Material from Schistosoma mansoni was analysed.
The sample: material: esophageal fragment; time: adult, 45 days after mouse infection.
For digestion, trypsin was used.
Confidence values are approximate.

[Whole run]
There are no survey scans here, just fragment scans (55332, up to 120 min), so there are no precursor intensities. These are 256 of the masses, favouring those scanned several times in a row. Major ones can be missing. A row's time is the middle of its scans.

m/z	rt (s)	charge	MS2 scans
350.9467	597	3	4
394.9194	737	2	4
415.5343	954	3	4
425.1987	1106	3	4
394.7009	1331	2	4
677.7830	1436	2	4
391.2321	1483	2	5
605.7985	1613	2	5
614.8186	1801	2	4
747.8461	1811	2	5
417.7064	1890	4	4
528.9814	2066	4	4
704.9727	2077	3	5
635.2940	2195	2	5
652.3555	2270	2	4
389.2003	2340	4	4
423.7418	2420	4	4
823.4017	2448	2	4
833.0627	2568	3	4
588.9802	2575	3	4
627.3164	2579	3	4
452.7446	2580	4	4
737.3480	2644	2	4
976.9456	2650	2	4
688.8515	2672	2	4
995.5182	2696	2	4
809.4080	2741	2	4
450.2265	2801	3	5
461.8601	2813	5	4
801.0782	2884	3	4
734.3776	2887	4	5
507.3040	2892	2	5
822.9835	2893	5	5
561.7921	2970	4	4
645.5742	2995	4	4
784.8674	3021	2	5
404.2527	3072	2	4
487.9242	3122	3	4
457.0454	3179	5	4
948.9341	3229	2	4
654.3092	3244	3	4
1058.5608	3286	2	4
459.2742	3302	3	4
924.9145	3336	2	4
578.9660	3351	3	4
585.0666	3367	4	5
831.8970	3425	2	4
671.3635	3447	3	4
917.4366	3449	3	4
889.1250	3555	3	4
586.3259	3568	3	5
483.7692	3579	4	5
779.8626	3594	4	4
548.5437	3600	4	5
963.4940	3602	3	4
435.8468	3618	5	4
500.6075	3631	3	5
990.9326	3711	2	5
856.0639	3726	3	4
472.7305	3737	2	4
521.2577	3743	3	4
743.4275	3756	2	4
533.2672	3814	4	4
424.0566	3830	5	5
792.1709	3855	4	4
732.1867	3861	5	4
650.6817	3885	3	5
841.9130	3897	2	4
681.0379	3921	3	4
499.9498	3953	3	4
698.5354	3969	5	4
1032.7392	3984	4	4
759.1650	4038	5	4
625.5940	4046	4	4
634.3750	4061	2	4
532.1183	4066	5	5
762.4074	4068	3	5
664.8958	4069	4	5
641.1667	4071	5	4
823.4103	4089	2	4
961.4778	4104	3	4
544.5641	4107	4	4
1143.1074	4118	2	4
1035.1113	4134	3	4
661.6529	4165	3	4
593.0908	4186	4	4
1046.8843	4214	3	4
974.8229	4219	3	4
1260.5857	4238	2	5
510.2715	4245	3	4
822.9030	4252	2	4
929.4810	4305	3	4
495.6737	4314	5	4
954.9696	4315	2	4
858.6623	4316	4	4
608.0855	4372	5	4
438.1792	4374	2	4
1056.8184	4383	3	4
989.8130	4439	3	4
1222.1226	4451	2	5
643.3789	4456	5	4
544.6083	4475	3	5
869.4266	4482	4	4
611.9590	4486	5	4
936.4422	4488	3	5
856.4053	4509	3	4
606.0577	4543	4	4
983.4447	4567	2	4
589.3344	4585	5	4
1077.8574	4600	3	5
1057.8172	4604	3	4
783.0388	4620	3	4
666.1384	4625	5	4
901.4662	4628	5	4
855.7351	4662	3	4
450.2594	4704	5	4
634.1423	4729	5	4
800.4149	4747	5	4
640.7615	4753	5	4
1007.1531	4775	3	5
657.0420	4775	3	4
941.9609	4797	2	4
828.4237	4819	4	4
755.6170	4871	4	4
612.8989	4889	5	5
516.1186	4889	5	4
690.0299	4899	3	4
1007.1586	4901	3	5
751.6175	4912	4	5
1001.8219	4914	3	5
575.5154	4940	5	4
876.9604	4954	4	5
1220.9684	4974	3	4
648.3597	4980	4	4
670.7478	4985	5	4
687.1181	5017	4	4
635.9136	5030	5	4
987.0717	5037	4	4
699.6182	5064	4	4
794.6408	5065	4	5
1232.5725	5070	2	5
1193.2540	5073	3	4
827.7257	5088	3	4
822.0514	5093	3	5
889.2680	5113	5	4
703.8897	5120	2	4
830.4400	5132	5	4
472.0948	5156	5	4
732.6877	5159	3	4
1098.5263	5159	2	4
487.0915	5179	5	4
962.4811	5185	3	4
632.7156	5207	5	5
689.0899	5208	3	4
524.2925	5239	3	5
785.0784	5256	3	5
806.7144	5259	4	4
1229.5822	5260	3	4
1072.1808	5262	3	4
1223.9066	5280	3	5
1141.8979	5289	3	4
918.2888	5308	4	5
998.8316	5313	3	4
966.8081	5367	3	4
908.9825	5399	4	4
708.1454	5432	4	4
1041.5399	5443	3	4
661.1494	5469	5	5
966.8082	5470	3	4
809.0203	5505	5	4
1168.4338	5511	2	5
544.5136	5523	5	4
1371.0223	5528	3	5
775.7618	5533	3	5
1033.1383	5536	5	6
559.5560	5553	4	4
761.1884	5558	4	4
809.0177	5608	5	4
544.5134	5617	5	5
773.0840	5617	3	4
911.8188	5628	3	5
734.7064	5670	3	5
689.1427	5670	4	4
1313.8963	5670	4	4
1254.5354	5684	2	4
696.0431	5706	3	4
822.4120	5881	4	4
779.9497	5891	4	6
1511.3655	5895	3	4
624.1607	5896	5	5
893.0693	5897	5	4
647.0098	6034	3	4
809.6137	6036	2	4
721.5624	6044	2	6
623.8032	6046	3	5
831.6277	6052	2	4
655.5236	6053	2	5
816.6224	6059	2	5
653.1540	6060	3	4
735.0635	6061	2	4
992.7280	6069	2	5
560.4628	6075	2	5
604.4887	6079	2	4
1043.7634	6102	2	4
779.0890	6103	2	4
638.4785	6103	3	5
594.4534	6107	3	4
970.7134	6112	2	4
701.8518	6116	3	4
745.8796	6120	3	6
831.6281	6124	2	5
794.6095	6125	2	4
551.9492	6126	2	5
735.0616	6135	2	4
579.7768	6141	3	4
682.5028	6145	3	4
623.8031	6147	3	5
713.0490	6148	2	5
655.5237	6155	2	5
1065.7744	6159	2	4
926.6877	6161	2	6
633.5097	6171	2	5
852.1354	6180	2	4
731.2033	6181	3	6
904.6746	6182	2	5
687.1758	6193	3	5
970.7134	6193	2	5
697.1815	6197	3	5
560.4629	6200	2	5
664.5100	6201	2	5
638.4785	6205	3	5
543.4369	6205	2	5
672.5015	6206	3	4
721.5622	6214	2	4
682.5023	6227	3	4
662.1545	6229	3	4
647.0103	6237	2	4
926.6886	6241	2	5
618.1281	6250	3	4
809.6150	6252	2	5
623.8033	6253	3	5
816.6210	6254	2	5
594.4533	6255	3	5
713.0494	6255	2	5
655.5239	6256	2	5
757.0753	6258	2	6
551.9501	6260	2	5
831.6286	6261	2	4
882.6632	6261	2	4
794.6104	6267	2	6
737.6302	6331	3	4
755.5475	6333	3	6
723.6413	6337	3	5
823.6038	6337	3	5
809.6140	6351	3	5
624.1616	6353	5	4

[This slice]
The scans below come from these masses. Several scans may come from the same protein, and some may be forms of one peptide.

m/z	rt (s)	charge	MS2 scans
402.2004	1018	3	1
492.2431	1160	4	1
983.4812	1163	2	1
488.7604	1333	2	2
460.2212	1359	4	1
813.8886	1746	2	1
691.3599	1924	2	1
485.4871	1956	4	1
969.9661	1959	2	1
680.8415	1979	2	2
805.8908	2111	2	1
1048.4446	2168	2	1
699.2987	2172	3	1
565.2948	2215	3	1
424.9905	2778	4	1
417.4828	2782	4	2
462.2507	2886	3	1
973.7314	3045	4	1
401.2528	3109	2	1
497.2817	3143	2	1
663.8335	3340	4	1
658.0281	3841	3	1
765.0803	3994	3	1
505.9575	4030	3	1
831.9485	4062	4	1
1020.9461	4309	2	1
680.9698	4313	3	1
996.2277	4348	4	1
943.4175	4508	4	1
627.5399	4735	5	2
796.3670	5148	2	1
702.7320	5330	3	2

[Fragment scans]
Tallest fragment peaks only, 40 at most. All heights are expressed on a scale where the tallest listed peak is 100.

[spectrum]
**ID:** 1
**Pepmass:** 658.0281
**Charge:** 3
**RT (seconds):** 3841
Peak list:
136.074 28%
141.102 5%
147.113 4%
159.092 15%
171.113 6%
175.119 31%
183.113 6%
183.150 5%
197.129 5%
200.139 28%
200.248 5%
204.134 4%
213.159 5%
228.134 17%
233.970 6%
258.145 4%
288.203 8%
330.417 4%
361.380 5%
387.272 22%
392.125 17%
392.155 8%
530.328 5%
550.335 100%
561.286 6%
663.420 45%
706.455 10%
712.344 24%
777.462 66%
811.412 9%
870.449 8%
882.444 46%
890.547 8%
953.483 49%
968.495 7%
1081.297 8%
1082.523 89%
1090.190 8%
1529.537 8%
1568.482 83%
Peak identities: 175.119 is y1+ +R | 288.203 is y2+ +I | 387.272 is y3+ +V | 550.335 is y4+ +Y | 663.420 is y5+ +I | 777.462 is y6+ +N | 890.547 is y7+ +L | 712.344 is b7+ | 811.412 is b8+ +V | 882.444 is b9+ +A | 953.483 is b10+ +A | 1082.523 is b11+ +E | 171.113 is internal AV | 200.139 is internal LN-CO | 213.159 is internal VI | 228.134 is internal LN | 136.074 is imm(Y)
Peptide call: [Gln->pyro-Glu]-QTPPPHAVAAELNIYVIR
Assignment confidence: 99%
Other contenders: -

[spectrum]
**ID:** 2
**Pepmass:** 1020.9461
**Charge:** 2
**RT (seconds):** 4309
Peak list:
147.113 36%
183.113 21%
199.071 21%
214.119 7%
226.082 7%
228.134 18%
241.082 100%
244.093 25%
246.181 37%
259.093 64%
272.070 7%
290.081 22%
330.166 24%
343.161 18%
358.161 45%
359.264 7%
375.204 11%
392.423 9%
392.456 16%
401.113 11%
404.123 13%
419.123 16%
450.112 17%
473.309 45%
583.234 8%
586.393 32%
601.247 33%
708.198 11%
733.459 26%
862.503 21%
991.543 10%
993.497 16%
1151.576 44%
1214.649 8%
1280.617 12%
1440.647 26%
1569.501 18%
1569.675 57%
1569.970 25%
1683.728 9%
Peak identities: 147.113 is y1+ +K | 246.181 is y2+ +V | 359.264 is y3+ +I | 473.309 is y4+ +N | 586.393 is y5+ +L | 733.459 is y6+ +F | 862.503 is y7+ +E | 991.543 is y8+ +E | 1151.576 is y9+ +C[Carbamidomethyl] | 1280.617 is y10+ +E | 1440.647 is y11+ +C[Carbamidomethyl] | 1683.728 is y13+ +NE | 259.093 is b2+ +[Acetyl]-SE | 358.161 is b3+ +V | 601.247 is b5+ +NE | 241.082 is b2-H2O+ | 583.234 is b5-H2O+ | 330.166 is a3+ | 214.119 is internal VN | 226.082 is internal NE-H2O | 228.134 is internal LN | 244.093 is internal NE | 272.070 is internal EC[Carbamidomethyl]-H2O | 290.081 is internal EC[Carbamidomethyl] | 343.161 is internal EVN | 375.204 is internal FLN | 401.113 is internal EC[Carbamidomethyl]E-H2O | 404.123 is internal NEC[Carbamidomethyl] | 419.123 is internal EC[Carbamidomethyl]E | 450.112 is internal C[Carbamidomethyl]EC[Carbamidomethyl]
Peptide call: [Acetyl]-SEVNEC[Carbamidomethyl]EC[Carbamidomethyl]EEFLNIVK
Assignment confidence: 99%
Other contenders: -

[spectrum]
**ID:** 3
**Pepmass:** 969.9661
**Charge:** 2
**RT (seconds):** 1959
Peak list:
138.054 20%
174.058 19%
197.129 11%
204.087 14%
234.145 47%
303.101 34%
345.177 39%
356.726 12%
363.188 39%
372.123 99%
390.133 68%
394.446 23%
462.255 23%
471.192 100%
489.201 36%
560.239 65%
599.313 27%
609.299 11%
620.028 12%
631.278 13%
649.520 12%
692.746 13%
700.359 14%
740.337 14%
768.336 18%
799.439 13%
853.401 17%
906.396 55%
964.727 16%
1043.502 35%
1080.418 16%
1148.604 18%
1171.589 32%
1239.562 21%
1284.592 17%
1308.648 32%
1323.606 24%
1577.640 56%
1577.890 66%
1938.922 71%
Peak identities: 234.145 is y2+ +SK | 363.188 is y3+ +E | 462.255 is y4+ +V | 599.313 is y5+ +H | 700.359 is y6+ +T | 799.439 is y7+ +V | 1043.502 is y9+ +DE | 1171.589 is y10+ +K | 1308.648 is y11+ +H | 174.058 is b1+ +[Acetyl]-M | 303.101 is b2+ +E | 390.133 is b3+ +S | 489.201 is b4+ +V | 560.239 is b5+ +A | 631.278 is b6+ +A | 768.336 is b7+ +H | 1239.562 is b11+ | 853.401 is b15++ | 345.177 is y3-H2O+ | 372.123 is b3-H2O+ | 471.192 is b4-H2O+ | 740.337 is a7+ | 1938.922 is p+
Peptide call: [Acetyl]-MESVAAHKDEVTHVESK
Assignment confidence: 99%
Other contenders: -

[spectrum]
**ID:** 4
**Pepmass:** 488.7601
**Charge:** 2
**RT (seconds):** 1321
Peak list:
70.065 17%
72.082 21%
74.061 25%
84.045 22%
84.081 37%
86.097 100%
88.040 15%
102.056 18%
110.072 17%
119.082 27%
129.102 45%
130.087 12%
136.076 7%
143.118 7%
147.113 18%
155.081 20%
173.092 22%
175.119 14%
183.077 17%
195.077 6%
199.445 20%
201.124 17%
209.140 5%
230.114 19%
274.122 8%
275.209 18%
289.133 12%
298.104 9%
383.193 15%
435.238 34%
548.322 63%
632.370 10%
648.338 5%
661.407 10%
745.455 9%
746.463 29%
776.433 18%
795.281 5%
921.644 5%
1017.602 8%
Peak identities: 147.113 is y1+ +K | 275.209 is y2+ +K | 435.238 is y3+ +C[Carbamidomethyl] | 548.322 is y4+ +L | 661.407 is y5+ +I | 776.433 is y6+ +D | 129.102 is y1-H2O+ | 130.087 is y1-NH3+ | 183.077 is b2-H2O+ | 298.104 is b3-H2O+ | 102.056 is a1+ | 173.092 is a2+ | 274.122 is internal LC[Carbamidomethyl] | 289.133 is internal C[Carbamidomethyl]K | 84.045 is imm(E-H2O) | 84.081 is imm(K-NH3) | 86.097 is imm(L/I) | 88.040 is imm(D)
Peptide call: EADILC[Carbamidomethyl]KK
Assignment confidence: 99%
Other contenders: -

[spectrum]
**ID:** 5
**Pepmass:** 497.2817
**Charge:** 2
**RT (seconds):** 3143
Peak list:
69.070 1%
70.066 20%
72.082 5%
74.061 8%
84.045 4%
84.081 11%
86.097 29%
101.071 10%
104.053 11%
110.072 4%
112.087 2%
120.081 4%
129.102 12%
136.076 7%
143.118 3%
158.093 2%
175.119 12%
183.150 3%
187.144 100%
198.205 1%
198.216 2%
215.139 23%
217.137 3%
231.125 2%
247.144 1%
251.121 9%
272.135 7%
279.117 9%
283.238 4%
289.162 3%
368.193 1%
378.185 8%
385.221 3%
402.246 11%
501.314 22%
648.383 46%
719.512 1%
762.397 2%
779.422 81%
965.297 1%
Peak identities: 175.119 is y1+ +R | 289.162 is y2+ +N | 402.246 is y3+ +I | 501.314 is y4+ +V | 648.383 is y5+ +F | 779.422 is y6+ +M | 215.139 is b2+ +TI | 158.093 is y1-NH3+ | 272.135 is y2-NH3+ | 385.221 is y3-NH3+ | 762.397 is y6-NH3+ | 74.061 is a1+ | 187.144 is a2+ | 247.144 is internal FV | 251.121 is internal MF-CO | 279.117 is internal MF | 378.185 is internal MFV | 72.082 is imm(V) | 86.097 is imm(L/I) | 104.053 is imm(M) | 112.087 is imm(R-NH3) | 120.081 is imm(F)
Peptide call: TIMFVINR
Assignment confidence: 99%
Other contenders: -

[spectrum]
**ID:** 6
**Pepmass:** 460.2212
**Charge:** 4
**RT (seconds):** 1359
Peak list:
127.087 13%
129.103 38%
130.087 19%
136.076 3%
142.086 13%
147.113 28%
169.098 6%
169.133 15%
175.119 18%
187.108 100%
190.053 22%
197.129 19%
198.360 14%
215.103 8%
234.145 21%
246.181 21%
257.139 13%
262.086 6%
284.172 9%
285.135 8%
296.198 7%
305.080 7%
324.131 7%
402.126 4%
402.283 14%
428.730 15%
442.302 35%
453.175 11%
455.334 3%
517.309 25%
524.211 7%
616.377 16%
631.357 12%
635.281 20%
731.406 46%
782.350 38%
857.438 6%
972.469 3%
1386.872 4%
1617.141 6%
Peak identities: 147.113 is y1+ +K | 246.181 is y2+ +V | 442.302 is y4+ +PV | 857.438 is y8+ | 972.469 is y9+ +N[Deamidated] | 215.103 is b2+ +DV | 129.103 is y1-H2O+ | 130.087 is y1-NH3+ | 187.108 is a2+ | 296.198 is internal PVV | 324.131 is internal ADH | 402.126 is internal N[Deamidated]GND | 453.175 is internal ADHE
Peptide call: DVADHEAKN[Deamidated]GNDEPVVK
Assignment confidence: 85%
Other contenders: -

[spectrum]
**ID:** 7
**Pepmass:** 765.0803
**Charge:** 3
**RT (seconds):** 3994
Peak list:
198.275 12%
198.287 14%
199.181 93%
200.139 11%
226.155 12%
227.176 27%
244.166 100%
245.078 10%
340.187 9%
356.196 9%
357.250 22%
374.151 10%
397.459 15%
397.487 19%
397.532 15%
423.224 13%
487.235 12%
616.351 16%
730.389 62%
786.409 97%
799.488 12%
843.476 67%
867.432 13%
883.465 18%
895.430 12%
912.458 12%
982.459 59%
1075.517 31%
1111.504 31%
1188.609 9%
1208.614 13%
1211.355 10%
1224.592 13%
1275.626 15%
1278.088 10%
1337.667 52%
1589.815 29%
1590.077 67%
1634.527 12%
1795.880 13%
Peak identities: 244.166 is y2+ +PK | 357.250 is y3+ +L | 616.351 is y6+ +AGM | 730.389 is y7+ +N | 843.476 is y8+ +I | 227.176 is b2+ +LL | 786.409 is b7+ | 883.465 is b8+ +P | 1208.614 is b11+ +PID | 1337.667 is b12+ +E | 226.155 is y2-H2O+ | 199.181 is a2+ | 245.078 is internal DE | 374.151 is internal NAGM | 423.224 is internal PPID
Peptide call: LLSSDRNPPIDELINAGMLPK
Assignment confidence: 99%
Other contenders: -

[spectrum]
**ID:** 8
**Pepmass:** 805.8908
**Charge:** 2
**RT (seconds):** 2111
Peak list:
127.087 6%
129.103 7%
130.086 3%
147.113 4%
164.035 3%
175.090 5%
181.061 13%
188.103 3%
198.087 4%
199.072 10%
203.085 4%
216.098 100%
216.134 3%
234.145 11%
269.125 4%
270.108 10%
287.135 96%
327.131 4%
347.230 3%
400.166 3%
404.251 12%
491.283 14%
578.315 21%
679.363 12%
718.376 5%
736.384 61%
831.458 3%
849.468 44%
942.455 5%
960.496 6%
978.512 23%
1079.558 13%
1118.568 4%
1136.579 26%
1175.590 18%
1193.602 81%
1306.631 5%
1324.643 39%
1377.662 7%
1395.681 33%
Peak identities: 147.113 is y1+ +K | 234.145 is y2+ +S | 347.230 is y3+ +L | 404.251 is y4+ +G | 491.283 is y5+ +S | 578.315 is y6+ +S | 679.363 is y7+ +T | 736.384 is y8+ +G | 849.468 is y9+ +L | 978.512 is y10+ +E | 1079.558 is y11+ +T | 1136.579 is y12+ +G | 1193.602 is y13+ +G | 1324.643 is y14+ +M | 1395.681 is y15+ +A | 216.098 is b2+ +SQ | 287.135 is b3+ +A | 129.103 is y1-H2O+ | 130.086 is y1-NH3+ | 216.134 is y2-H2O+ | 718.376 is y8-H2O+ | 831.458 is y9-H2O+ | 960.496 is y10-H2O+ | 1118.568 is y12-H2O+ | 1175.590 is y13-H2O+ | 1306.631 is y14-H2O+ | 1377.662 is y15-H2O+ | 198.087 is b2-H2O+ | 199.072 is b2-NH3+ | 269.125 is b3-H2O+ | 270.108 is b3-NH3+ | 400.166 is b4-H2O+ | 188.103 is a2+ | 175.090 is internal AM-CO | 203.085 is internal AM
Peptide call: SQAMGGTELGTSSGLSK
Assignment confidence: 99%
Other contenders: -

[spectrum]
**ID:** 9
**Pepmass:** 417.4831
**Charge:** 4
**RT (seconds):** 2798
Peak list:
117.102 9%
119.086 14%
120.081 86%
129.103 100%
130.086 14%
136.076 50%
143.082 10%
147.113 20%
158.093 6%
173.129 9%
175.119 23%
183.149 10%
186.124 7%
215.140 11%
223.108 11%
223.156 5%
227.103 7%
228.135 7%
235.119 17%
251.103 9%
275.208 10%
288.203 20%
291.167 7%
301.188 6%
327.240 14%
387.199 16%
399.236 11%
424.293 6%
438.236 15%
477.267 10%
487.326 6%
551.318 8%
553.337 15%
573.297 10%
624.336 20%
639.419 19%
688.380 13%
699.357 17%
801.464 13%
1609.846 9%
Peak identities: 147.113 is y1+ +K | 291.167 is y3+ +GS | 438.236 is y4+ +F | 551.318 is y5+ +L | 688.380 is y6+ +H | 801.464 is y7+ +I | 228.135 is b2+ +VQ | 129.103 is y1-H2O+ | 130.086 is y1-NH3+ | 120.081 is imm(F)
Peptide call: VQFKEPHIHLFGSK
Assignment confidence: 99%
Other contenders: -

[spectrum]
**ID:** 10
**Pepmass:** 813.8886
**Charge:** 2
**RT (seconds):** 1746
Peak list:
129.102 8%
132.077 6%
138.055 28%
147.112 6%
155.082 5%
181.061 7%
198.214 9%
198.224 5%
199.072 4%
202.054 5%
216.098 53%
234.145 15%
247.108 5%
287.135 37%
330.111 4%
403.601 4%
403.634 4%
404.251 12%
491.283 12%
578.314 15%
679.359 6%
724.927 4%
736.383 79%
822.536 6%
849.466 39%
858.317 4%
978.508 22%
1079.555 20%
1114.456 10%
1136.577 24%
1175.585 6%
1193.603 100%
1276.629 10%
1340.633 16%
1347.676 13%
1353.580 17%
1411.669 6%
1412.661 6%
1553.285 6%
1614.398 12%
Relative to scan 8, the neutral mass is about 16.00 Da heavier. Recurring here: scan 8's y6+, y7+, y8+, y9+, y10+, y11+, y12+ and y13+. Shifted by that mass: scan 8's y14+ to 1340.633, y15+ to 1411.669.
Peak identities: 147.112 is y1+ +K | 234.145 is y2+ +S | 404.251 is y4+ +GL | 491.283 is y5+ +S | 578.314 is y6+ +S | 679.359 is y7+ +T | 736.383 is y8+ +G | 849.466 is y9+ +L | 978.508 is y10+ +E | 1079.555 is y11+ +T | 1136.577 is y12+ +G | 1193.603 is y13+ +G | 1340.633 is y14+ +M[Oxidation] | 1411.669 is y15+ +A | 216.098 is b2+ +SQ | 287.135 is b3+ +A | 129.102 is y1-H2O+ | 1175.585 is y13-H2O+ | 1276.629 is y14-CH4SO+ | 1347.676 is y15-CH4SO+ | 199.072 is b2-NH3+ | 1412.661 is y15+ isotope
Peptide call: SQAM[Oxidation]GGTELGTSSGLSK
Assignment confidence: 99%
Other contenders: -

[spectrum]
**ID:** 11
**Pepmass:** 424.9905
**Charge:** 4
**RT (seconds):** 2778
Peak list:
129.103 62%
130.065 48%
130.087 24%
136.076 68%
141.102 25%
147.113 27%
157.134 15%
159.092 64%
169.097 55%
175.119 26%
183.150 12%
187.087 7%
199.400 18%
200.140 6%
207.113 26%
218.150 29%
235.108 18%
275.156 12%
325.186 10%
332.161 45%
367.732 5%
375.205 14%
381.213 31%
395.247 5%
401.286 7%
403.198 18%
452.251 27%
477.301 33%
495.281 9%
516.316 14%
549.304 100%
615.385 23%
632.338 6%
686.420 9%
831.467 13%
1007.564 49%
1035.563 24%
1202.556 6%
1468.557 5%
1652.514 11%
Peak identities: 147.113 is y1+ +K | 218.150 is y2+ +A | 381.213 is y3+ +Y | 452.251 is y4+ +A | 549.304 is y5+ +P | 275.156 is y5++ | 325.186 is b5++ | 1035.563 is b8+ +LSW | 129.103 is y1-H2O+ | 130.087 is y1-NH3+ | 200.140 is y2-H2O+ | 495.281 is b4-NH3+ | 632.338 is b5-NH3+ | 831.467 is b7-H2O+ | 1007.564 is a8+ | 141.102 is internal PA-CO | 169.097 is internal PA | 207.113 is internal AY-CO | 235.108 is internal AY | 332.161 is internal PAY | 403.198 is internal PAYA | 136.076 is imm(Y) | 159.092 is imm(W)
Peptide call: RRQAHLSWLPAYAK
Assignment confidence: 99%
Other contenders: -

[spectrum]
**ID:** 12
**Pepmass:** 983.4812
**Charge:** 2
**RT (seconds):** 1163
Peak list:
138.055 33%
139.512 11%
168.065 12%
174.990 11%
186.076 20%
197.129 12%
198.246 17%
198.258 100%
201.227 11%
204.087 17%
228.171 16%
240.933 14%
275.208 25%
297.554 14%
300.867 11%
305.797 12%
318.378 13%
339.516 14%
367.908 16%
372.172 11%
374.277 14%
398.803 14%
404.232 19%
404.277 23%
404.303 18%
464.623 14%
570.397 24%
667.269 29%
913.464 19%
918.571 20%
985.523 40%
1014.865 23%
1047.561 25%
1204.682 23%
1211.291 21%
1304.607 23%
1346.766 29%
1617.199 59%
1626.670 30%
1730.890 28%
Compared with scan 6, this peptide measures about 128.09 Da heavier. Shifted by that mass: that scan's y1+ to 275.208 (y2+ here), y2+ to 374.277 (y3+ here), y4+ to 570.397 (y5+ here), y8+ to 985.523 (y9+ here).
Peak identities: 275.208 is y2+ +KK | 374.277 is y3+ +V | 570.397 is y5+ +PV | 985.523 is y9+ | 667.269 is b6+
Peptide call: DVADHEAKN[Deamidated]GNDEPVVKK
Assignment confidence: 65%
Other contenders: -

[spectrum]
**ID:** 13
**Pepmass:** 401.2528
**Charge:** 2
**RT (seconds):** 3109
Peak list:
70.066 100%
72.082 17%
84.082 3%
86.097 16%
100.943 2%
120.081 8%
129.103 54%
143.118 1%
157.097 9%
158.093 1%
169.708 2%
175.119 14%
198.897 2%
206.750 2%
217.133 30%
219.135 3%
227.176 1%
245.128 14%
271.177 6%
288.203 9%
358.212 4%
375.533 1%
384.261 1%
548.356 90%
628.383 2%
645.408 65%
Peak identities: 175.119 is y1+ +R | 288.203 is y2+ +L | 548.356 is y4+ +FI | 645.408 is y5+ +P | 157.097 is b2+ +GV | 158.093 is y1-NH3+ | 271.177 is y2-NH3+ | 384.261 is y3-NH3+ | 628.383 is y5-NH3+ | 129.103 is a2+ | 217.133 is internal PF-CO | 227.176 is internal IL | 245.128 is internal PF | 358.212 is internal PFI | 70.066 is imm(P) | 72.082 is imm(V) | 86.097 is imm(L/I) | 120.081 is imm(F)
Peptide call: GVPFILR
Assignment confidence: 95%
Other contenders: -

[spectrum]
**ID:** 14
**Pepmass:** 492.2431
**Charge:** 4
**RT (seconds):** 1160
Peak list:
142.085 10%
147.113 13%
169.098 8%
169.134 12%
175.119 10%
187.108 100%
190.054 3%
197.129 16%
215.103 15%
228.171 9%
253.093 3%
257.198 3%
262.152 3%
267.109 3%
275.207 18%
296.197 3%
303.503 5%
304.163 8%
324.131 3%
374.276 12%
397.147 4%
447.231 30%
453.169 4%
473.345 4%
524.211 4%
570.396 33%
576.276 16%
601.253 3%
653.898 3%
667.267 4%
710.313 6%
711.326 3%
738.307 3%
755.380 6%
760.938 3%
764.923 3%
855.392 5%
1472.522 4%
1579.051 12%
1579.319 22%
Compared with scan 6, the neutral mass is about 128.09 Da heavier. Recurring here: scan 6's b2+ and y1+. Shifted by that mass: scan 6's y2+ to 374.276 (y3+ here), y4+ to 570.396 (y5+ here).
Peak identities: 147.113 is y1+ +K | 275.207 is y2+ +K | 374.276 is y3+ +V | 473.345 is y4+ +V | 570.396 is y5+ +P | 215.103 is b2+ +DV | 667.267 is b6+ | 738.307 is b7+ +A | 257.198 is y2-H2O+ | 187.108 is a2+ | 710.313 is a7+ | 169.134 is internal PV-CO | 197.129 is internal PV | 228.171 is internal VK | 253.093 is internal DH | 267.109 is internal HE | 296.197 is internal PVV | 324.131 is internal ADH | 453.169 is internal ADHE
Peptide call: DVADHEAKN[Deamidated]GNDEPVVKK
Assignment confidence: 75%
Other contenders: DVADHEAKNGN[Deamidated]DEPVVKK, probability 15%

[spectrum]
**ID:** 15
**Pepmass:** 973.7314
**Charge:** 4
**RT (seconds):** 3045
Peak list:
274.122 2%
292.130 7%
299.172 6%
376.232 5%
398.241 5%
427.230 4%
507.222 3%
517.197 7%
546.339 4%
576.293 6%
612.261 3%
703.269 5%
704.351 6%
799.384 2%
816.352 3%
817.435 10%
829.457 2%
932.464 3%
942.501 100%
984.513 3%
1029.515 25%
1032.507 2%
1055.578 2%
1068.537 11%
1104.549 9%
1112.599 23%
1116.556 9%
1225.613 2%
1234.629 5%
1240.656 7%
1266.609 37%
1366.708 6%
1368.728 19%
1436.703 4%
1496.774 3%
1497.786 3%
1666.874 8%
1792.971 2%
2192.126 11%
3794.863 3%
Peak identities: nothing assigned
Peptide call: unidentified

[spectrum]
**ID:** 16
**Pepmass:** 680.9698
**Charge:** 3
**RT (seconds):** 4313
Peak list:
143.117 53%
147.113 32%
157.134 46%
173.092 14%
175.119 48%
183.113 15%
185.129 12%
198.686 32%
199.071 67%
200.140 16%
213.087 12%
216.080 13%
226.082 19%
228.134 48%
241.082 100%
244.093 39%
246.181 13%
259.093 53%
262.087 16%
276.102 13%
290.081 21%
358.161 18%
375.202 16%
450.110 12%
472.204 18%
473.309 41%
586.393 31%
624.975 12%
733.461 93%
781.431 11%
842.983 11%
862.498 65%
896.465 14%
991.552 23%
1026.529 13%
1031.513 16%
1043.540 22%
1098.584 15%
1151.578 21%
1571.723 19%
The same neutral mass as scan 2, in a different charge state and at about the same time. The peaks in common include that scan's y1+, y2+, y4+, y5+, y6+, y7+, y8+ and y9+.
Peak identities: 147.113 is y1+ +K | 246.181 is y2+ +V | 473.309 is y4+ +NI | 586.393 is y5+ +L | 733.461 is y6+ +F | 862.498 is y7+ +E | 991.552 is y8+ +E | 1151.578 is y9+ +C[Carbamidomethyl] | 259.093 is b2+ +[Acetyl]-SE | 358.161 is b3+ +V | 472.204 is b4+ +N | 241.082 is b2-H2O+ | 200.140 is internal LN-CO | 226.082 is internal NE-H2O | 228.134 is internal LN | 244.093 is internal NE | 262.087 is internal EC[Carbamidomethyl]-CO | 290.081 is internal EC[Carbamidomethyl] | 375.202 is internal FLN | 450.110 is internal C[Carbamidomethyl]EC[Carbamidomethyl]
Peptide call: [Acetyl]-SEVNEC[Carbamidomethyl]EC[Carbamidomethyl]EEFLNIVK
Assignment confidence: 99%
Other contenders: -

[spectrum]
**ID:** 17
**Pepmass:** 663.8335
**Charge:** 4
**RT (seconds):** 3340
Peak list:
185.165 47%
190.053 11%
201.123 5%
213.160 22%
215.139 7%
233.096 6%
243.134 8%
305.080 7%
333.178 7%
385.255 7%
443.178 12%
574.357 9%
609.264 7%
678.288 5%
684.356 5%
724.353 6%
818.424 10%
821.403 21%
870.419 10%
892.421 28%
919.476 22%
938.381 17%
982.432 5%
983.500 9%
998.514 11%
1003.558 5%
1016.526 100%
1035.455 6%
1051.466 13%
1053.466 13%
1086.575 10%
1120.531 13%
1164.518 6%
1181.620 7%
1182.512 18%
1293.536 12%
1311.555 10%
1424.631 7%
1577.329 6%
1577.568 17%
Peak identities: 333.178 is y3+ +ADK | 574.357 is y5+ +LK | 818.424 is y7+ +ED | 919.476 is y8+ +T | 1016.526 is y9+ +P | 213.160 is b2+ +VL | 998.514 is y9-H2O+ | 185.165 is a2+ | 215.139 is internal LE-CO | 243.134 is internal LE | 443.178 is internal PTED | 684.356 is internal PTEDLK
Peptide call: VLEMIDNEHLAEEIPTEDLKADK
Assignment confidence: 90%
Other contenders: -

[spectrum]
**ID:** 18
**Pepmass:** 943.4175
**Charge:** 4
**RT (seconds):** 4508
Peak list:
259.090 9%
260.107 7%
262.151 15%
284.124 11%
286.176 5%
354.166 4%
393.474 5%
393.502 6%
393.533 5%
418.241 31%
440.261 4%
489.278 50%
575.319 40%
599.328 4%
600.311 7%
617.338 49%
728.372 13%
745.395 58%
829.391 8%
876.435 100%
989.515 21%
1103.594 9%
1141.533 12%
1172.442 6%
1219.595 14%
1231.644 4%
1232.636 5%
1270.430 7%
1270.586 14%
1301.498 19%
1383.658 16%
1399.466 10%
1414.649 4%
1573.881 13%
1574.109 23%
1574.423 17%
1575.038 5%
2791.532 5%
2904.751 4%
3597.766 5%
Peak identities: 262.151 is y2+ +SR | 418.241 is y4+ +GV | 489.278 is y5+ +A | 617.338 is y6+ +Q | 745.395 is y7+ +Q | 876.435 is y8+ +M | 989.515 is y9+ +I | 1231.644 is y11+ +EL | 286.176 is b3+ +TAI | 1270.430 is b11+ | 1399.466 is b12+ +E | 599.328 is y6-H2O+ | 600.311 is y6-NH3+ | 728.372 is y7-NH3+ | 1301.498 is b12-H3PO4+ | 259.090 is internal EE | 260.107 is internal MQ | 284.124 is internal PDA | 1232.636 is y11+ isotope
Peptide call: TAIAEES[Phospho]EDDEEPDATGLDEKDVELIMQQAGVSR
Assignment confidence: 75%
Other contenders: -

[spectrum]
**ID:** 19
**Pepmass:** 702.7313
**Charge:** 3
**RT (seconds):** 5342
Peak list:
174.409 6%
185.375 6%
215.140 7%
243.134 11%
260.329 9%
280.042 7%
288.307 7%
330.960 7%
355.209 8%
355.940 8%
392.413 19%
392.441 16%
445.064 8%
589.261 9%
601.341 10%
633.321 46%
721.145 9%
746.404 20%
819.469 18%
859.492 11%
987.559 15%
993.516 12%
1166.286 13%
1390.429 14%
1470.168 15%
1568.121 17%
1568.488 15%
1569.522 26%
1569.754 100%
Peak identities: 633.321 is y6+ | 746.404 is y7+ +L | 859.492 is y8+ +L | 243.134 is b2+ +IE | 819.469 is b7+ | 987.559 is b9-H2O+ | 215.140 is a2+
Peptide call: IELNHVLSVIELLGSENVK
Assignment confidence: 90%
Other contenders: -

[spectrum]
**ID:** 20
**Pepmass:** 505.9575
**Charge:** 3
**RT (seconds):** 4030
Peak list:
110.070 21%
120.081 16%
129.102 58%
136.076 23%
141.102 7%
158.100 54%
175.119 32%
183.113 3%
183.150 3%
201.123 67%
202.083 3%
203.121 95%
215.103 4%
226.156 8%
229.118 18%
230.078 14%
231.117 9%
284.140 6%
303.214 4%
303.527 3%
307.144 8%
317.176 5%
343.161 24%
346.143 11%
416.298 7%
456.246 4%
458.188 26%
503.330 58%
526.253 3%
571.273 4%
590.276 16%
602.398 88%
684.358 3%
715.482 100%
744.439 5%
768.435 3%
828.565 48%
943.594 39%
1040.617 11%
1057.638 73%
Peak identities: 175.119 is y1+ +R | 303.214 is y2+ +K | 416.298 is y3+ +L | 503.330 is y4+ +S | 602.398 is y5+ +V | 715.482 is y6+ +L | 828.565 is y7+ +L | 943.594 is y8+ +D | 1057.638 is y9+ +N | 231.117 is b2+ +MV | 346.143 is b3+ +D | 1040.617 is y9-NH3+ | 203.121 is a2+ | 183.113 is internal SL-H2O | 201.123 is internal SL | 202.083 is internal ND-CO | 215.103 is internal VD | 229.118 is internal DI | 230.078 is internal ND | 343.161 is internal DIN | 456.246 is internal INDL | 458.188 is internal DIND
Peptide call: MVDINDLLVSLKR
Assignment confidence: 99%
Other contenders: -

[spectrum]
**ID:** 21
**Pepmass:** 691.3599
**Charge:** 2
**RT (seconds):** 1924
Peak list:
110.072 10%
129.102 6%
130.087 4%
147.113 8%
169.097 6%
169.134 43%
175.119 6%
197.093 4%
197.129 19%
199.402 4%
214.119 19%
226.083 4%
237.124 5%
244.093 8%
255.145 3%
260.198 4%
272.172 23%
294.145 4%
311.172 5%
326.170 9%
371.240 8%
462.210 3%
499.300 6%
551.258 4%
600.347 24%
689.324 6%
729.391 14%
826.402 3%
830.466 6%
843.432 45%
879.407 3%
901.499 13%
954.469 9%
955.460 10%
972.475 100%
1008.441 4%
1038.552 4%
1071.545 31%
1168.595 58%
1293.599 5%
Peak identities: 175.119 is y1+ +R | 272.172 is y2+ +P | 371.240 is y3+ +V | 499.300 is y4+ +Q | 600.347 is y5+ +T | 729.391 is y6+ +E | 843.432 is y7+ +N | 972.475 is y8+ +E | 1071.545 is y9+ +V | 1168.595 is y10+ +P | 214.119 is b2+ +VN | 311.172 is b3+ +P | 255.145 is y2-NH3+ | 826.402 is y7-NH3+ | 954.469 is y8-H2O+ | 197.093 is b2-NH3+ | 294.145 is b3-NH3+ | 169.134 is internal PV-CO | 197.129 is internal PV | 226.083 is internal EN-H2O | 244.093 is internal EN | 326.170 is internal PVE
Peptide call: VNPVENETQVPR
Assignment confidence: 99%
Other contenders: -

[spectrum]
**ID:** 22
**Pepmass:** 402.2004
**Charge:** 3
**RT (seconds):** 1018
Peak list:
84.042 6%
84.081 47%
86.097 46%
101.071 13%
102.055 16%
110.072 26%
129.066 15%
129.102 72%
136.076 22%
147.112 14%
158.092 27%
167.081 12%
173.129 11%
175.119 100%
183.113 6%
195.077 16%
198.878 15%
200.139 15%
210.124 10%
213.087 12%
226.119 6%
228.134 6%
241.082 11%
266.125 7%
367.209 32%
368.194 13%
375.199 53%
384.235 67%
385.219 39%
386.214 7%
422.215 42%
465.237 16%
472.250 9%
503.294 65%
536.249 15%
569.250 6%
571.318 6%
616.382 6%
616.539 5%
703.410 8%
Peak identities: 175.119 is y1+ +R | 375.199 is y3+ +AE | 503.294 is y4+ +K | 616.382 is y5+ +I | 703.410 is y6+ +S | 158.092 is y1-NH3+ | 465.237 is y8-NH3++ | 241.082 is b2-H2O+ | 102.055 is a1+ | 84.081 is imm(K-NH3) | 86.097 is imm(L/I) | 101.071 is imm(Q)
Peptide call: EEQDSIKAER
Assignment confidence: 99%
Other contenders: -

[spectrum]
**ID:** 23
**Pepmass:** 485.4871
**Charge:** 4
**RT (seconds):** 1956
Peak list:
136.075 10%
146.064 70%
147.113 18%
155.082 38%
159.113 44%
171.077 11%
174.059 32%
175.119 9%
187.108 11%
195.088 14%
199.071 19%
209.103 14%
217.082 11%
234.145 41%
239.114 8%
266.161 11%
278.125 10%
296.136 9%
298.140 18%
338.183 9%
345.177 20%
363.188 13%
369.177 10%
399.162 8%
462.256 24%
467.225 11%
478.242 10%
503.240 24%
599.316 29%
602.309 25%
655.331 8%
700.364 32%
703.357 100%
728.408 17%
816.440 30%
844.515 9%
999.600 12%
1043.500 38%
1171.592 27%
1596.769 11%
Same neutral mass as scan 3, in a different charge state and at about the same time. The peaks in common include that scan's b1+, y2+, y3+, y4+, y5+, y6+, y9+ and y10+.
Peak identities: 147.113 is y1+ +K | 234.145 is y2+ +S | 363.188 is y3+ +E | 462.256 is y4+ +V | 599.316 is y5+ +H | 700.364 is y6+ +T | 1043.500 is y9+ +DEV | 1171.592 is y10+ +K | 174.059 is b1+ +[Acetyl]-M | 345.177 is y3-H2O+ | 146.064 is a1+ | 338.183 is internal VTH | 467.225 is internal EVTH
Peptide call: [Acetyl]-MESVAAHKDEVTHVESK
Assignment confidence: 99%
Other contenders: -

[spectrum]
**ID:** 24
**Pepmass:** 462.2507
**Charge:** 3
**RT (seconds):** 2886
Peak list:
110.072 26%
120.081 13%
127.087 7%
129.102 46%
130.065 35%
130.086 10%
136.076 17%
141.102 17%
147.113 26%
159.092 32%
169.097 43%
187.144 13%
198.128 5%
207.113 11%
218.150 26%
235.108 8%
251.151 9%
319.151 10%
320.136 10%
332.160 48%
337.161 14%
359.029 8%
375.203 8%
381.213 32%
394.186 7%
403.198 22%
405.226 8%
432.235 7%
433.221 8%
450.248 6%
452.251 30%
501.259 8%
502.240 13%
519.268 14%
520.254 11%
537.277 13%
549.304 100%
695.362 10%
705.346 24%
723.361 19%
Relative to scan 11, this peptide measures about 312.20 Da lighter. Recurring here: scan 11's y1+, y2+, y3+, y4+ and y5+. Shifted by that mass: scan 11's b8+ to 723.361 (b6+ here).
Peak identities: 147.113 is y1+ +K | 218.150 is y2+ +A | 381.213 is y3+ +Y | 452.251 is y4+ +A | 549.304 is y5+ +P | 337.161 is b3+ +QAH | 450.248 is b4+ +L | 537.277 is b5+ +S | 723.361 is b6+ +W | 129.102 is y1-H2O+ | 130.086 is y1-NH3+ | 319.151 is b3-H2O+ | 320.136 is b3-NH3+ | 432.235 is b4-H2O+ | 433.221 is b4-NH3+ | 519.268 is b5-H2O+ | 520.254 is b5-NH3+ | 705.346 is b6-H2O+ | 695.362 is a6+ | 141.102 is internal PA-CO | 169.097 is internal PA | 207.113 is internal AY-CO | 235.108 is internal AY | 251.151 is internal HL | 332.160 is internal PAY | 403.198 is internal PAYA | 110.072 is imm(H) | 136.076 is imm(Y) | 159.092 is imm(W)
Peptide call: QAHLSWLPAYAK
Assignment confidence: 99%
Other contenders: -

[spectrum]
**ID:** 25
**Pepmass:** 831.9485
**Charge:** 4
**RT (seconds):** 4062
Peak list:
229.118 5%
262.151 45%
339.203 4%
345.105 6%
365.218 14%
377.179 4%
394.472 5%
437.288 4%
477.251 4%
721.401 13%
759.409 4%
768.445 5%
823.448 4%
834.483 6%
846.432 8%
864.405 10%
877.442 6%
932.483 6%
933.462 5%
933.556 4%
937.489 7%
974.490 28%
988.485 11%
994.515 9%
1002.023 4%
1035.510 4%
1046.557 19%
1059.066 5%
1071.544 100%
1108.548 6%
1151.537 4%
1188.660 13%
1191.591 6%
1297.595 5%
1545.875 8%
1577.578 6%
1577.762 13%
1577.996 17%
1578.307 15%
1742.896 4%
Peak identities: 877.442 is y9+ | 974.490 is y10+ +P | 1071.544 is y11+ +P | 721.401 is b7+ | 834.483 is b8+ +L | 933.556 is b9+ +V | 339.203 is internal PLQ
Peptide call: ALHVTQALVDQNPLQQAIAQLPPSASSEAVAR as its M+1 isotope
Assignment confidence: 50%
Other contenders: ALHVTQALVDQN[Deamidated]PLQQAIAQLPPSASSEAVAR, probability 5%
Either deamidation, or the instrument picked a heavier isotope.

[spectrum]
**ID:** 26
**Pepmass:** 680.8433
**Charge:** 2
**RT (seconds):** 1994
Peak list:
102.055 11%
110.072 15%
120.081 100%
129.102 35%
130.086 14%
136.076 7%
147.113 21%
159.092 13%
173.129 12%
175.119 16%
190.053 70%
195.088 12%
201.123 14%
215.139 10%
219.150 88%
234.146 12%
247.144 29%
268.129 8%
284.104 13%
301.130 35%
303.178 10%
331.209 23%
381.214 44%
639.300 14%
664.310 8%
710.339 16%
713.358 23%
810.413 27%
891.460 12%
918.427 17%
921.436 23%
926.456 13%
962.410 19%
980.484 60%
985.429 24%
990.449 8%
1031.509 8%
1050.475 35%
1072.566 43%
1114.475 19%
Peak identities: 147.113 is y1+ +K | 1072.566 is y10+ | 190.053 is b1+ +[Acetyl]-M[Oxidation] | 129.102 is y1-H2O+ | 130.086 is y1-NH3+ | 102.055 is imm(E)
Peptide call: [Acetyl]-M[Oxidation]VPGATNKLEDK
Assignment confidence: 50%
Other contenders: -
Probable co-eluting peptide: FVEGAM[Oxidation]AEEYAK/2 at m/z 680.81, with 247.144 is b2+ | 381.214 is y3+ | 639.300 is y5+ | 710.339 is y6+ | 985.429 is y9+ | 1114.475 is y10+

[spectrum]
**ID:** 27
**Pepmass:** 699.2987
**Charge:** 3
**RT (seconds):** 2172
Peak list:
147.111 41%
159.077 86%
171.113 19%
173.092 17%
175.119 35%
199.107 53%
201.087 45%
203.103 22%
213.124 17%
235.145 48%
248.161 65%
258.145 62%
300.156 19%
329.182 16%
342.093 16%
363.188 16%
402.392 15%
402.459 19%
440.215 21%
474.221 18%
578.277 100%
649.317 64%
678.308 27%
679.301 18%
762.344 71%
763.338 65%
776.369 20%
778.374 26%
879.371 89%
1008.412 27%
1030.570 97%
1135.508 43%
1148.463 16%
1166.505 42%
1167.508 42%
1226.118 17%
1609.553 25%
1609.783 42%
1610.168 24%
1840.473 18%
Peak identities: 147.111 is y1+ +K | 248.161 is y2+ +T | 363.188 is y3+ +D | 578.277 is y5+ +SQ | 649.317 is y6+ +A | 879.371 is y8+ +DD | 1008.412 is y9+ +E | 159.077 is b2+ +SA | 258.145 is b3+ +V | 329.182 is b4+ +A | 173.092 is y3-H2O++ | 474.221 is y4-NH3+ | 1148.463 is y11-H2O+ | 440.215 is b5-H2O+ | 171.113 is internal AV | 201.087 is internal AE | 300.156 is internal VAE
Peptide call: SAVAELDEDGTEDDASQDTK
Assignment confidence: 99%
Other contenders: -

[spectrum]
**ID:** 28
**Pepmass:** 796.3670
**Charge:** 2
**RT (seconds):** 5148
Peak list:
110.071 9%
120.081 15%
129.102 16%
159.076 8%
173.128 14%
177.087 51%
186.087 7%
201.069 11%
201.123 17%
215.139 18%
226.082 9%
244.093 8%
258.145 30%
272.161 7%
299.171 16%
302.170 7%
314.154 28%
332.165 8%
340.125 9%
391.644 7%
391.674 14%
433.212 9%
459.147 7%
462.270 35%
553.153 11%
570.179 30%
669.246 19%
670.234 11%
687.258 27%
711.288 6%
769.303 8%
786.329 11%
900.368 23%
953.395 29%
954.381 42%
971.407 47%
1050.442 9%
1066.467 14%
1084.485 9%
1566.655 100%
Peak identities: 177.087 is y2+ +TG | 244.093 is b2+ +EN | 687.258 is b6+ | 786.329 is b7+ +V | 900.368 is b8+ +N | 971.407 is b9+ +A | 1084.485 is b10+ +I | 159.076 is y2-H2O+ | 272.161 is y3-H2O+ | 226.082 is b2-H2O+ | 340.125 is b3-H2O+ | 570.179 is b5-H2O+ | 669.246 is b6-H2O+ | 670.234 is b6-NH3+ | 769.303 is b7-NH3+ | 953.395 is b9-H2O+ | 954.381 is b9-NH3+ | 173.128 is internal SL-CO | 186.087 is internal NA | 201.123 is internal SL | 215.139 is internal LT | 299.171 is internal NAI | 302.170 is internal SLT | 314.154 is internal IMS-H2O | 332.165 is internal IMS | 433.212 is internal MSLT | 459.147 is internal NNDD
Peptide call: ENNDDVVNAIMSLTG
Assignment confidence: 99%
Other contenders: -

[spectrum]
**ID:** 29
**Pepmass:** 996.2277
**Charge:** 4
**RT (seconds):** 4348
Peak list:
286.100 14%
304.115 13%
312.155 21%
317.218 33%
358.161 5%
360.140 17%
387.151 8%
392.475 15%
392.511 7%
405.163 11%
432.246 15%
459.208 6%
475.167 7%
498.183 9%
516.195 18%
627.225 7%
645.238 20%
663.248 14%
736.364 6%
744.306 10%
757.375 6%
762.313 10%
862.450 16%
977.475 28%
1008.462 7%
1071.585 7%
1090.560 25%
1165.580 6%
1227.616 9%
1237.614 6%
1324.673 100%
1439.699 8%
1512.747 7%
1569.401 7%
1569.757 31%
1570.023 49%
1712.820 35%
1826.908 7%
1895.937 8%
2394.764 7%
Peak identities: 317.218 is y3+ +GLK | 432.246 is y4+ +D | 862.450 is y8+ | 977.475 is y9+ +D | 1090.560 is y10+ +L | 1227.616 is y11+ +H | 1324.673 is y12+ +P | 1512.747 is y14+ +ST | 1712.820 is y16+ +AE | 304.115 is b3+ +TSD | 405.163 is b4+ +T | 663.248 is b6+ +EE | 762.313 is b7+ +V | 286.100 is b3-H2O+ | 387.151 is b4-H2O+ | 516.195 is b5-H2O+ | 645.238 is b6-H2O+ | 744.306 is b7-H2O+ | 358.161 is internal EEV | 360.140 is internal TEE | 459.208 is internal TEEV | 475.167 is internal DTEE
Peptide call: TSDTEEVTEISAGDLAEIHSAIAESTPHLDSETIDGLK
Assignment confidence: 90%
Other contenders: -

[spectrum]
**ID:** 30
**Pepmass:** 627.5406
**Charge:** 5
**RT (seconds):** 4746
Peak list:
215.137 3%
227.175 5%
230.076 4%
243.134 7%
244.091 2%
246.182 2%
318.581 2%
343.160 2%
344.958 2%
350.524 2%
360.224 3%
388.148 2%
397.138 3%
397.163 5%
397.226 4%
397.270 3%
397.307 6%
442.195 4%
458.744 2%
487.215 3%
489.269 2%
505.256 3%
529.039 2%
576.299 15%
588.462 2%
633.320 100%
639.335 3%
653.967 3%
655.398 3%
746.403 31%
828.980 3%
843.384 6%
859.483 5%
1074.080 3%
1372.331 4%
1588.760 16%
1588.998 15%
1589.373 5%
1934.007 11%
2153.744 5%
Relative to scan 19, the neutral mass is about 1027.49 Da heavier. The peaks in common include that scan's y6+, y7+ and y8+.
Peak identities: 246.182 is y2+ +VK | 360.224 is y3+ +N | 489.269 is y4+ +E | 576.299 is y5+ +S | 633.320 is y6+ +G | 746.403 is y7+ +L | 859.483 is y8+ +L | 843.384 is b7+ | 1934.007 is b17+ | 442.195 is b8-NH3++ | 215.137 is internal IE-CO | 227.175 is internal LL | 243.134 is internal IE | 244.091 is internal EN | 343.160 is internal ENV | 388.148 is internal GSEN
Peptide call: VLDEDRDGKIELNHVLSVIELLGSENVK
Assignment confidence: 90%
Other contenders: -

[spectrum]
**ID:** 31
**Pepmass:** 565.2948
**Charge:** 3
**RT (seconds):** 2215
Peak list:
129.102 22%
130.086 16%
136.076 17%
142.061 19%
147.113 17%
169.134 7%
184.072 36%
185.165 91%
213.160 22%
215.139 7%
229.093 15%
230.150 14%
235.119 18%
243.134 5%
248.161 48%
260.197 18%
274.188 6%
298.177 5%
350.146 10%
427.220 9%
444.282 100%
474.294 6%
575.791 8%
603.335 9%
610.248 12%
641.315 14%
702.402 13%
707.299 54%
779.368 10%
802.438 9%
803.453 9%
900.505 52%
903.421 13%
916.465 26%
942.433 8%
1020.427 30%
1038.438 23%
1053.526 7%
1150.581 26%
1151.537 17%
Peak identities: 147.113 is y1+ +K | 248.161 is y2+ +T | 444.282 is y4+ +PV | 916.465 is y8+ | 1053.526 is y9+ +H | 1150.581 is y10+ +P | 575.791 is y10++ | 213.160 is b2+ +VL | 129.102 is y1-H2O+ | 130.086 is y1-NH3+ | 230.150 is y2-H2O+ | 185.165 is a2+ | 215.139 is internal LE-CO | 235.119 is internal PH | 243.134 is internal LE | 298.177 is internal PVT | 350.146 is internal PHD | 707.299 is internal PHDELD
Peptide call: VLETTPHDELDPVTK
Assignment confidence: 99%
Other contenders: -

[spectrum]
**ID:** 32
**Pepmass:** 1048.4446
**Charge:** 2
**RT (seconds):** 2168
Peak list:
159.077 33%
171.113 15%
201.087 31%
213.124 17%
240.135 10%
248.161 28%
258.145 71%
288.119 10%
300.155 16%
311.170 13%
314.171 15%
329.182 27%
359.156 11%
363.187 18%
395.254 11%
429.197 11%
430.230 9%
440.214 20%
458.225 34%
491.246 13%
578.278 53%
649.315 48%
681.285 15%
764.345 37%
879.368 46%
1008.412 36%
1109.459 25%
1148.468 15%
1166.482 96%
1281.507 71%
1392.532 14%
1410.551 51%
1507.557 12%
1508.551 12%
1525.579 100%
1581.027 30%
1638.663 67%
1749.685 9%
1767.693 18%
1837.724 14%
The same neutral mass as scan 27, at another charge and at about the same time. Shared peaks include that scan's b3+, b4+, y2+, y3+, y5+, y6+, y8+ and y9+.
Peak identities: 248.161 is y2+ +TK | 363.187 is y3+ +D | 491.246 is y4+ +Q | 578.278 is y5+ +S | 649.315 is y6+ +A | 764.345 is y7+ +D | 879.368 is y8+ +D | 1008.412 is y9+ +E | 1109.459 is y10+ +T | 1166.482 is y11+ +G | 1281.507 is y12+ +D | 1410.551 is y13+ +E | 1525.579 is y14+ +D | 1638.663 is y15+ +L | 1767.693 is y16+ +E | 159.077 is b2+ +SA | 258.145 is b3+ +V | 329.182 is b4+ +A | 458.225 is b5+ +E | 1148.468 is y11-H2O+ | 1392.532 is y13-H2O+ | 1507.557 is y14-H2O+ | 1508.551 is y14-NH3+ | 1749.685 is y16-H2O+ | 240.135 is b3-H2O+ | 311.170 is b4-H2O+ | 440.214 is b5-H2O+ | 430.230 is a5+ | 171.113 is internal AV | 201.087 is internal AE | 288.119 is internal GTE | 300.155 is internal VAE | 314.171 is internal AEL | 429.197 is internal AELD
Peptide call: SAVAELDEDGTEDDASQDTK
Assignment confidence: 99%
Other contenders: -

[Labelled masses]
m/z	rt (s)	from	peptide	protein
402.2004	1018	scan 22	EEQDSIKAER	Mitochondrial proton/calcium exchanger protein (A0A5K4F3M2)
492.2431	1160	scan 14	DVADHEAKN[Deamidated]GNDEPVVKK (uncertain)	Putative prothymosin alpha-B (A0A3Q0KEN6)
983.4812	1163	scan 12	DVADHEAKN[Deamidated]GNDEPVVKK (uncertain)	Putative prothymosin alpha-B (A0A3Q0KEN6), if the peptide is right
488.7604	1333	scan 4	EADILC[Carbamidomethyl]KK	Glucose-6-phosphate 1-dehydrogenase (A0A5K4F9P4)
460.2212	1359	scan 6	DVADHEAKN[Deamidated]GNDEPVVK	Putative prothymosin alpha-B (A0A3Q0KEN6)
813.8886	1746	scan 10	SQAM[Oxidation]GGTELGTSSGLSK	Putative nascent polypeptide associated complex alpha subunit (Nac alpha) (G4VGM8)
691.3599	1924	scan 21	VNPVENETQVPR	Mitochondrial proton/calcium exchanger protein (A0A5K4F3M2)
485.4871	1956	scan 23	[Acetyl]-MESVAAHKDEVTHVESK	Putative prothymosin alpha-B (A0A3Q0KEN6)
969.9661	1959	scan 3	[Acetyl]-MESVAAHKDEVTHVESK	Putative prothymosin alpha-B (A0A3Q0KEN6)
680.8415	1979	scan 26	[Acetyl]-M[Oxidation]VPGATNKLEDK (uncertain)	Putative nascent polypeptide associated complex alpha subunit (Nac alpha) (G4VGM8), if the peptide is right
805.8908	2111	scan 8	SQAMGGTELGTSSGLSK	Putative nascent polypeptide associated complex alpha subunit (Nac alpha) (G4VGM8)
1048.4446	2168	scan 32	SAVAELDEDGTEDDASQDTK	Putative prothymosin alpha-B (A0A3Q0KEN6)
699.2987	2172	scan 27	SAVAELDEDGTEDDASQDTK	Putative prothymosin alpha-B (A0A3Q0KEN6)
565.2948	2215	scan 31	VLETTPHDELDPVTK	Mitochondrial proton/calcium exchanger protein (A0A5K4F3M2)
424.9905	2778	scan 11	RRQAHLSWLPAYAK	DUF3421 domain-containing protein (G4V6M3)
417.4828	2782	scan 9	VQFKEPHIHLFGSK	Glucose-6-phosphate 1-dehydrogenase (A0A5K4F9P4)
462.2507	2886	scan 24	QAHLSWLPAYAK	DUF3421 domain-containing protein (G4V6M3)
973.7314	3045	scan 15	unassigned	-
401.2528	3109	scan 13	GVPFILR	Glucose-6-phosphate 1-dehydrogenase (A0A5K4F9P4)
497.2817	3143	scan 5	TIMFVINR	Putative nascent polypeptide associated complex alpha subunit (Nac alpha) (G4VGM8)
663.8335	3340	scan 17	VLEMIDNEHLAEEIPTEDLKADK	Mitochondrial proton/calcium exchanger protein (A0A5K4F3M2)
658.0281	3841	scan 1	[Gln->pyro-Glu]-QTPPPHAVAAELNIYVIR	DUF3421 domain-containing protein (G4V6M3)
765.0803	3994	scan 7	LLSSDRNPPIDELINAGMLPK	Importin subunit alpha (G4LY37)
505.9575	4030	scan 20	MVDINDLLVSLKR	Mitochondrial proton/calcium exchanger protein (A0A5K4F3M2)
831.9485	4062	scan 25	ALHVTQALVDQNPLQQAIAQLPPSASSEAVAR as its M+1 isotope (only a guess)	Mitochondrial proton/calcium exchanger protein (A0A5K4F3M2), if the peptide is right
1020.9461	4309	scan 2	[Acetyl]-SEVNEC[Carbamidomethyl]EC[Carbamidomethyl]EEFLNIVK	Glucose-6-phosphate 1-dehydrogenase (A0A5K4F9P4)
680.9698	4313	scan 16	[Acetyl]-SEVNEC[Carbamidomethyl]EC[Carbamidomethyl]EEFLNIVK	Glucose-6-phosphate 1-dehydrogenase (A0A5K4F9P4)
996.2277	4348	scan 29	TSDTEEVTEISAGDLAEIHSAIAESTPHLDSETIDGLK	Mitochondrial proton/calcium exchanger protein (A0A5K4F3M2)
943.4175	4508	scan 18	TAIAEES[Phospho]EDDEEPDATGLDEKDVELIMQQAGVSR (uncertain)	Putative nascent polypeptide associated complex alpha subunit (Nac alpha) (G4VGM8), if the peptide is right
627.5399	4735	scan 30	VLDEDRDGKIELNHVLSVIELLGSENVK	Mitochondrial proton/calcium exchanger protein (A0A5K4F3M2)
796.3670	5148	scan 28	ENNDDVVNAIMSLTG	Putative nascent polypeptide associated complex alpha subunit (Nac alpha) (G4VGM8)
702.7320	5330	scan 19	IELNHVLSVIELLGSENVK	Mitochondrial proton/calcium exchanger protein (A0A5K4F3M2)

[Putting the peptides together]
- Scans 1, 11 and 24: 3 peptides of DUF3421 domain-containing protein (G4V6M3). These scans cover residues 7-38 of its 156 residues.
- Scans 2, 4, 9, 13 and 16: 4 peptides of Glucose-6-phosphate 1-dehydrogenase (A0A5K4F9P4). These scans cover residues 2-17, 349-355, 369-382 and 492-499 of its 513 residues.
- Scans 3, 6, 14, 23, 27 and 32: 4 peptides of Putative prothymosin alpha-B (A0A3Q0KEN6). These scans cover residues 1-17, 30-47 and 68-87 of its 138 residues. Scan 12 may belong here too.
- Scans 5, 8, 10 and 28: 3 peptides of Putative nascent polypeptide associated complex alpha subunit (Nac alpha) (G4VGM8). These scans cover residues 85-92, 129-145 and 196-210 of its 210 residues. Scans 18 and 26 may belong here too.
- Scans 17, 19, 20, 21, 22, 29, 30 and 31: 8 peptides of Mitochondrial proton/calcium exchanger protein (A0A5K4F3M2). These scans cover residues 86-97, 429-443, 449-458, 558-595, 689-701, 717-744 and 753-775 of its 790 residues. Scan 25 may belong here too.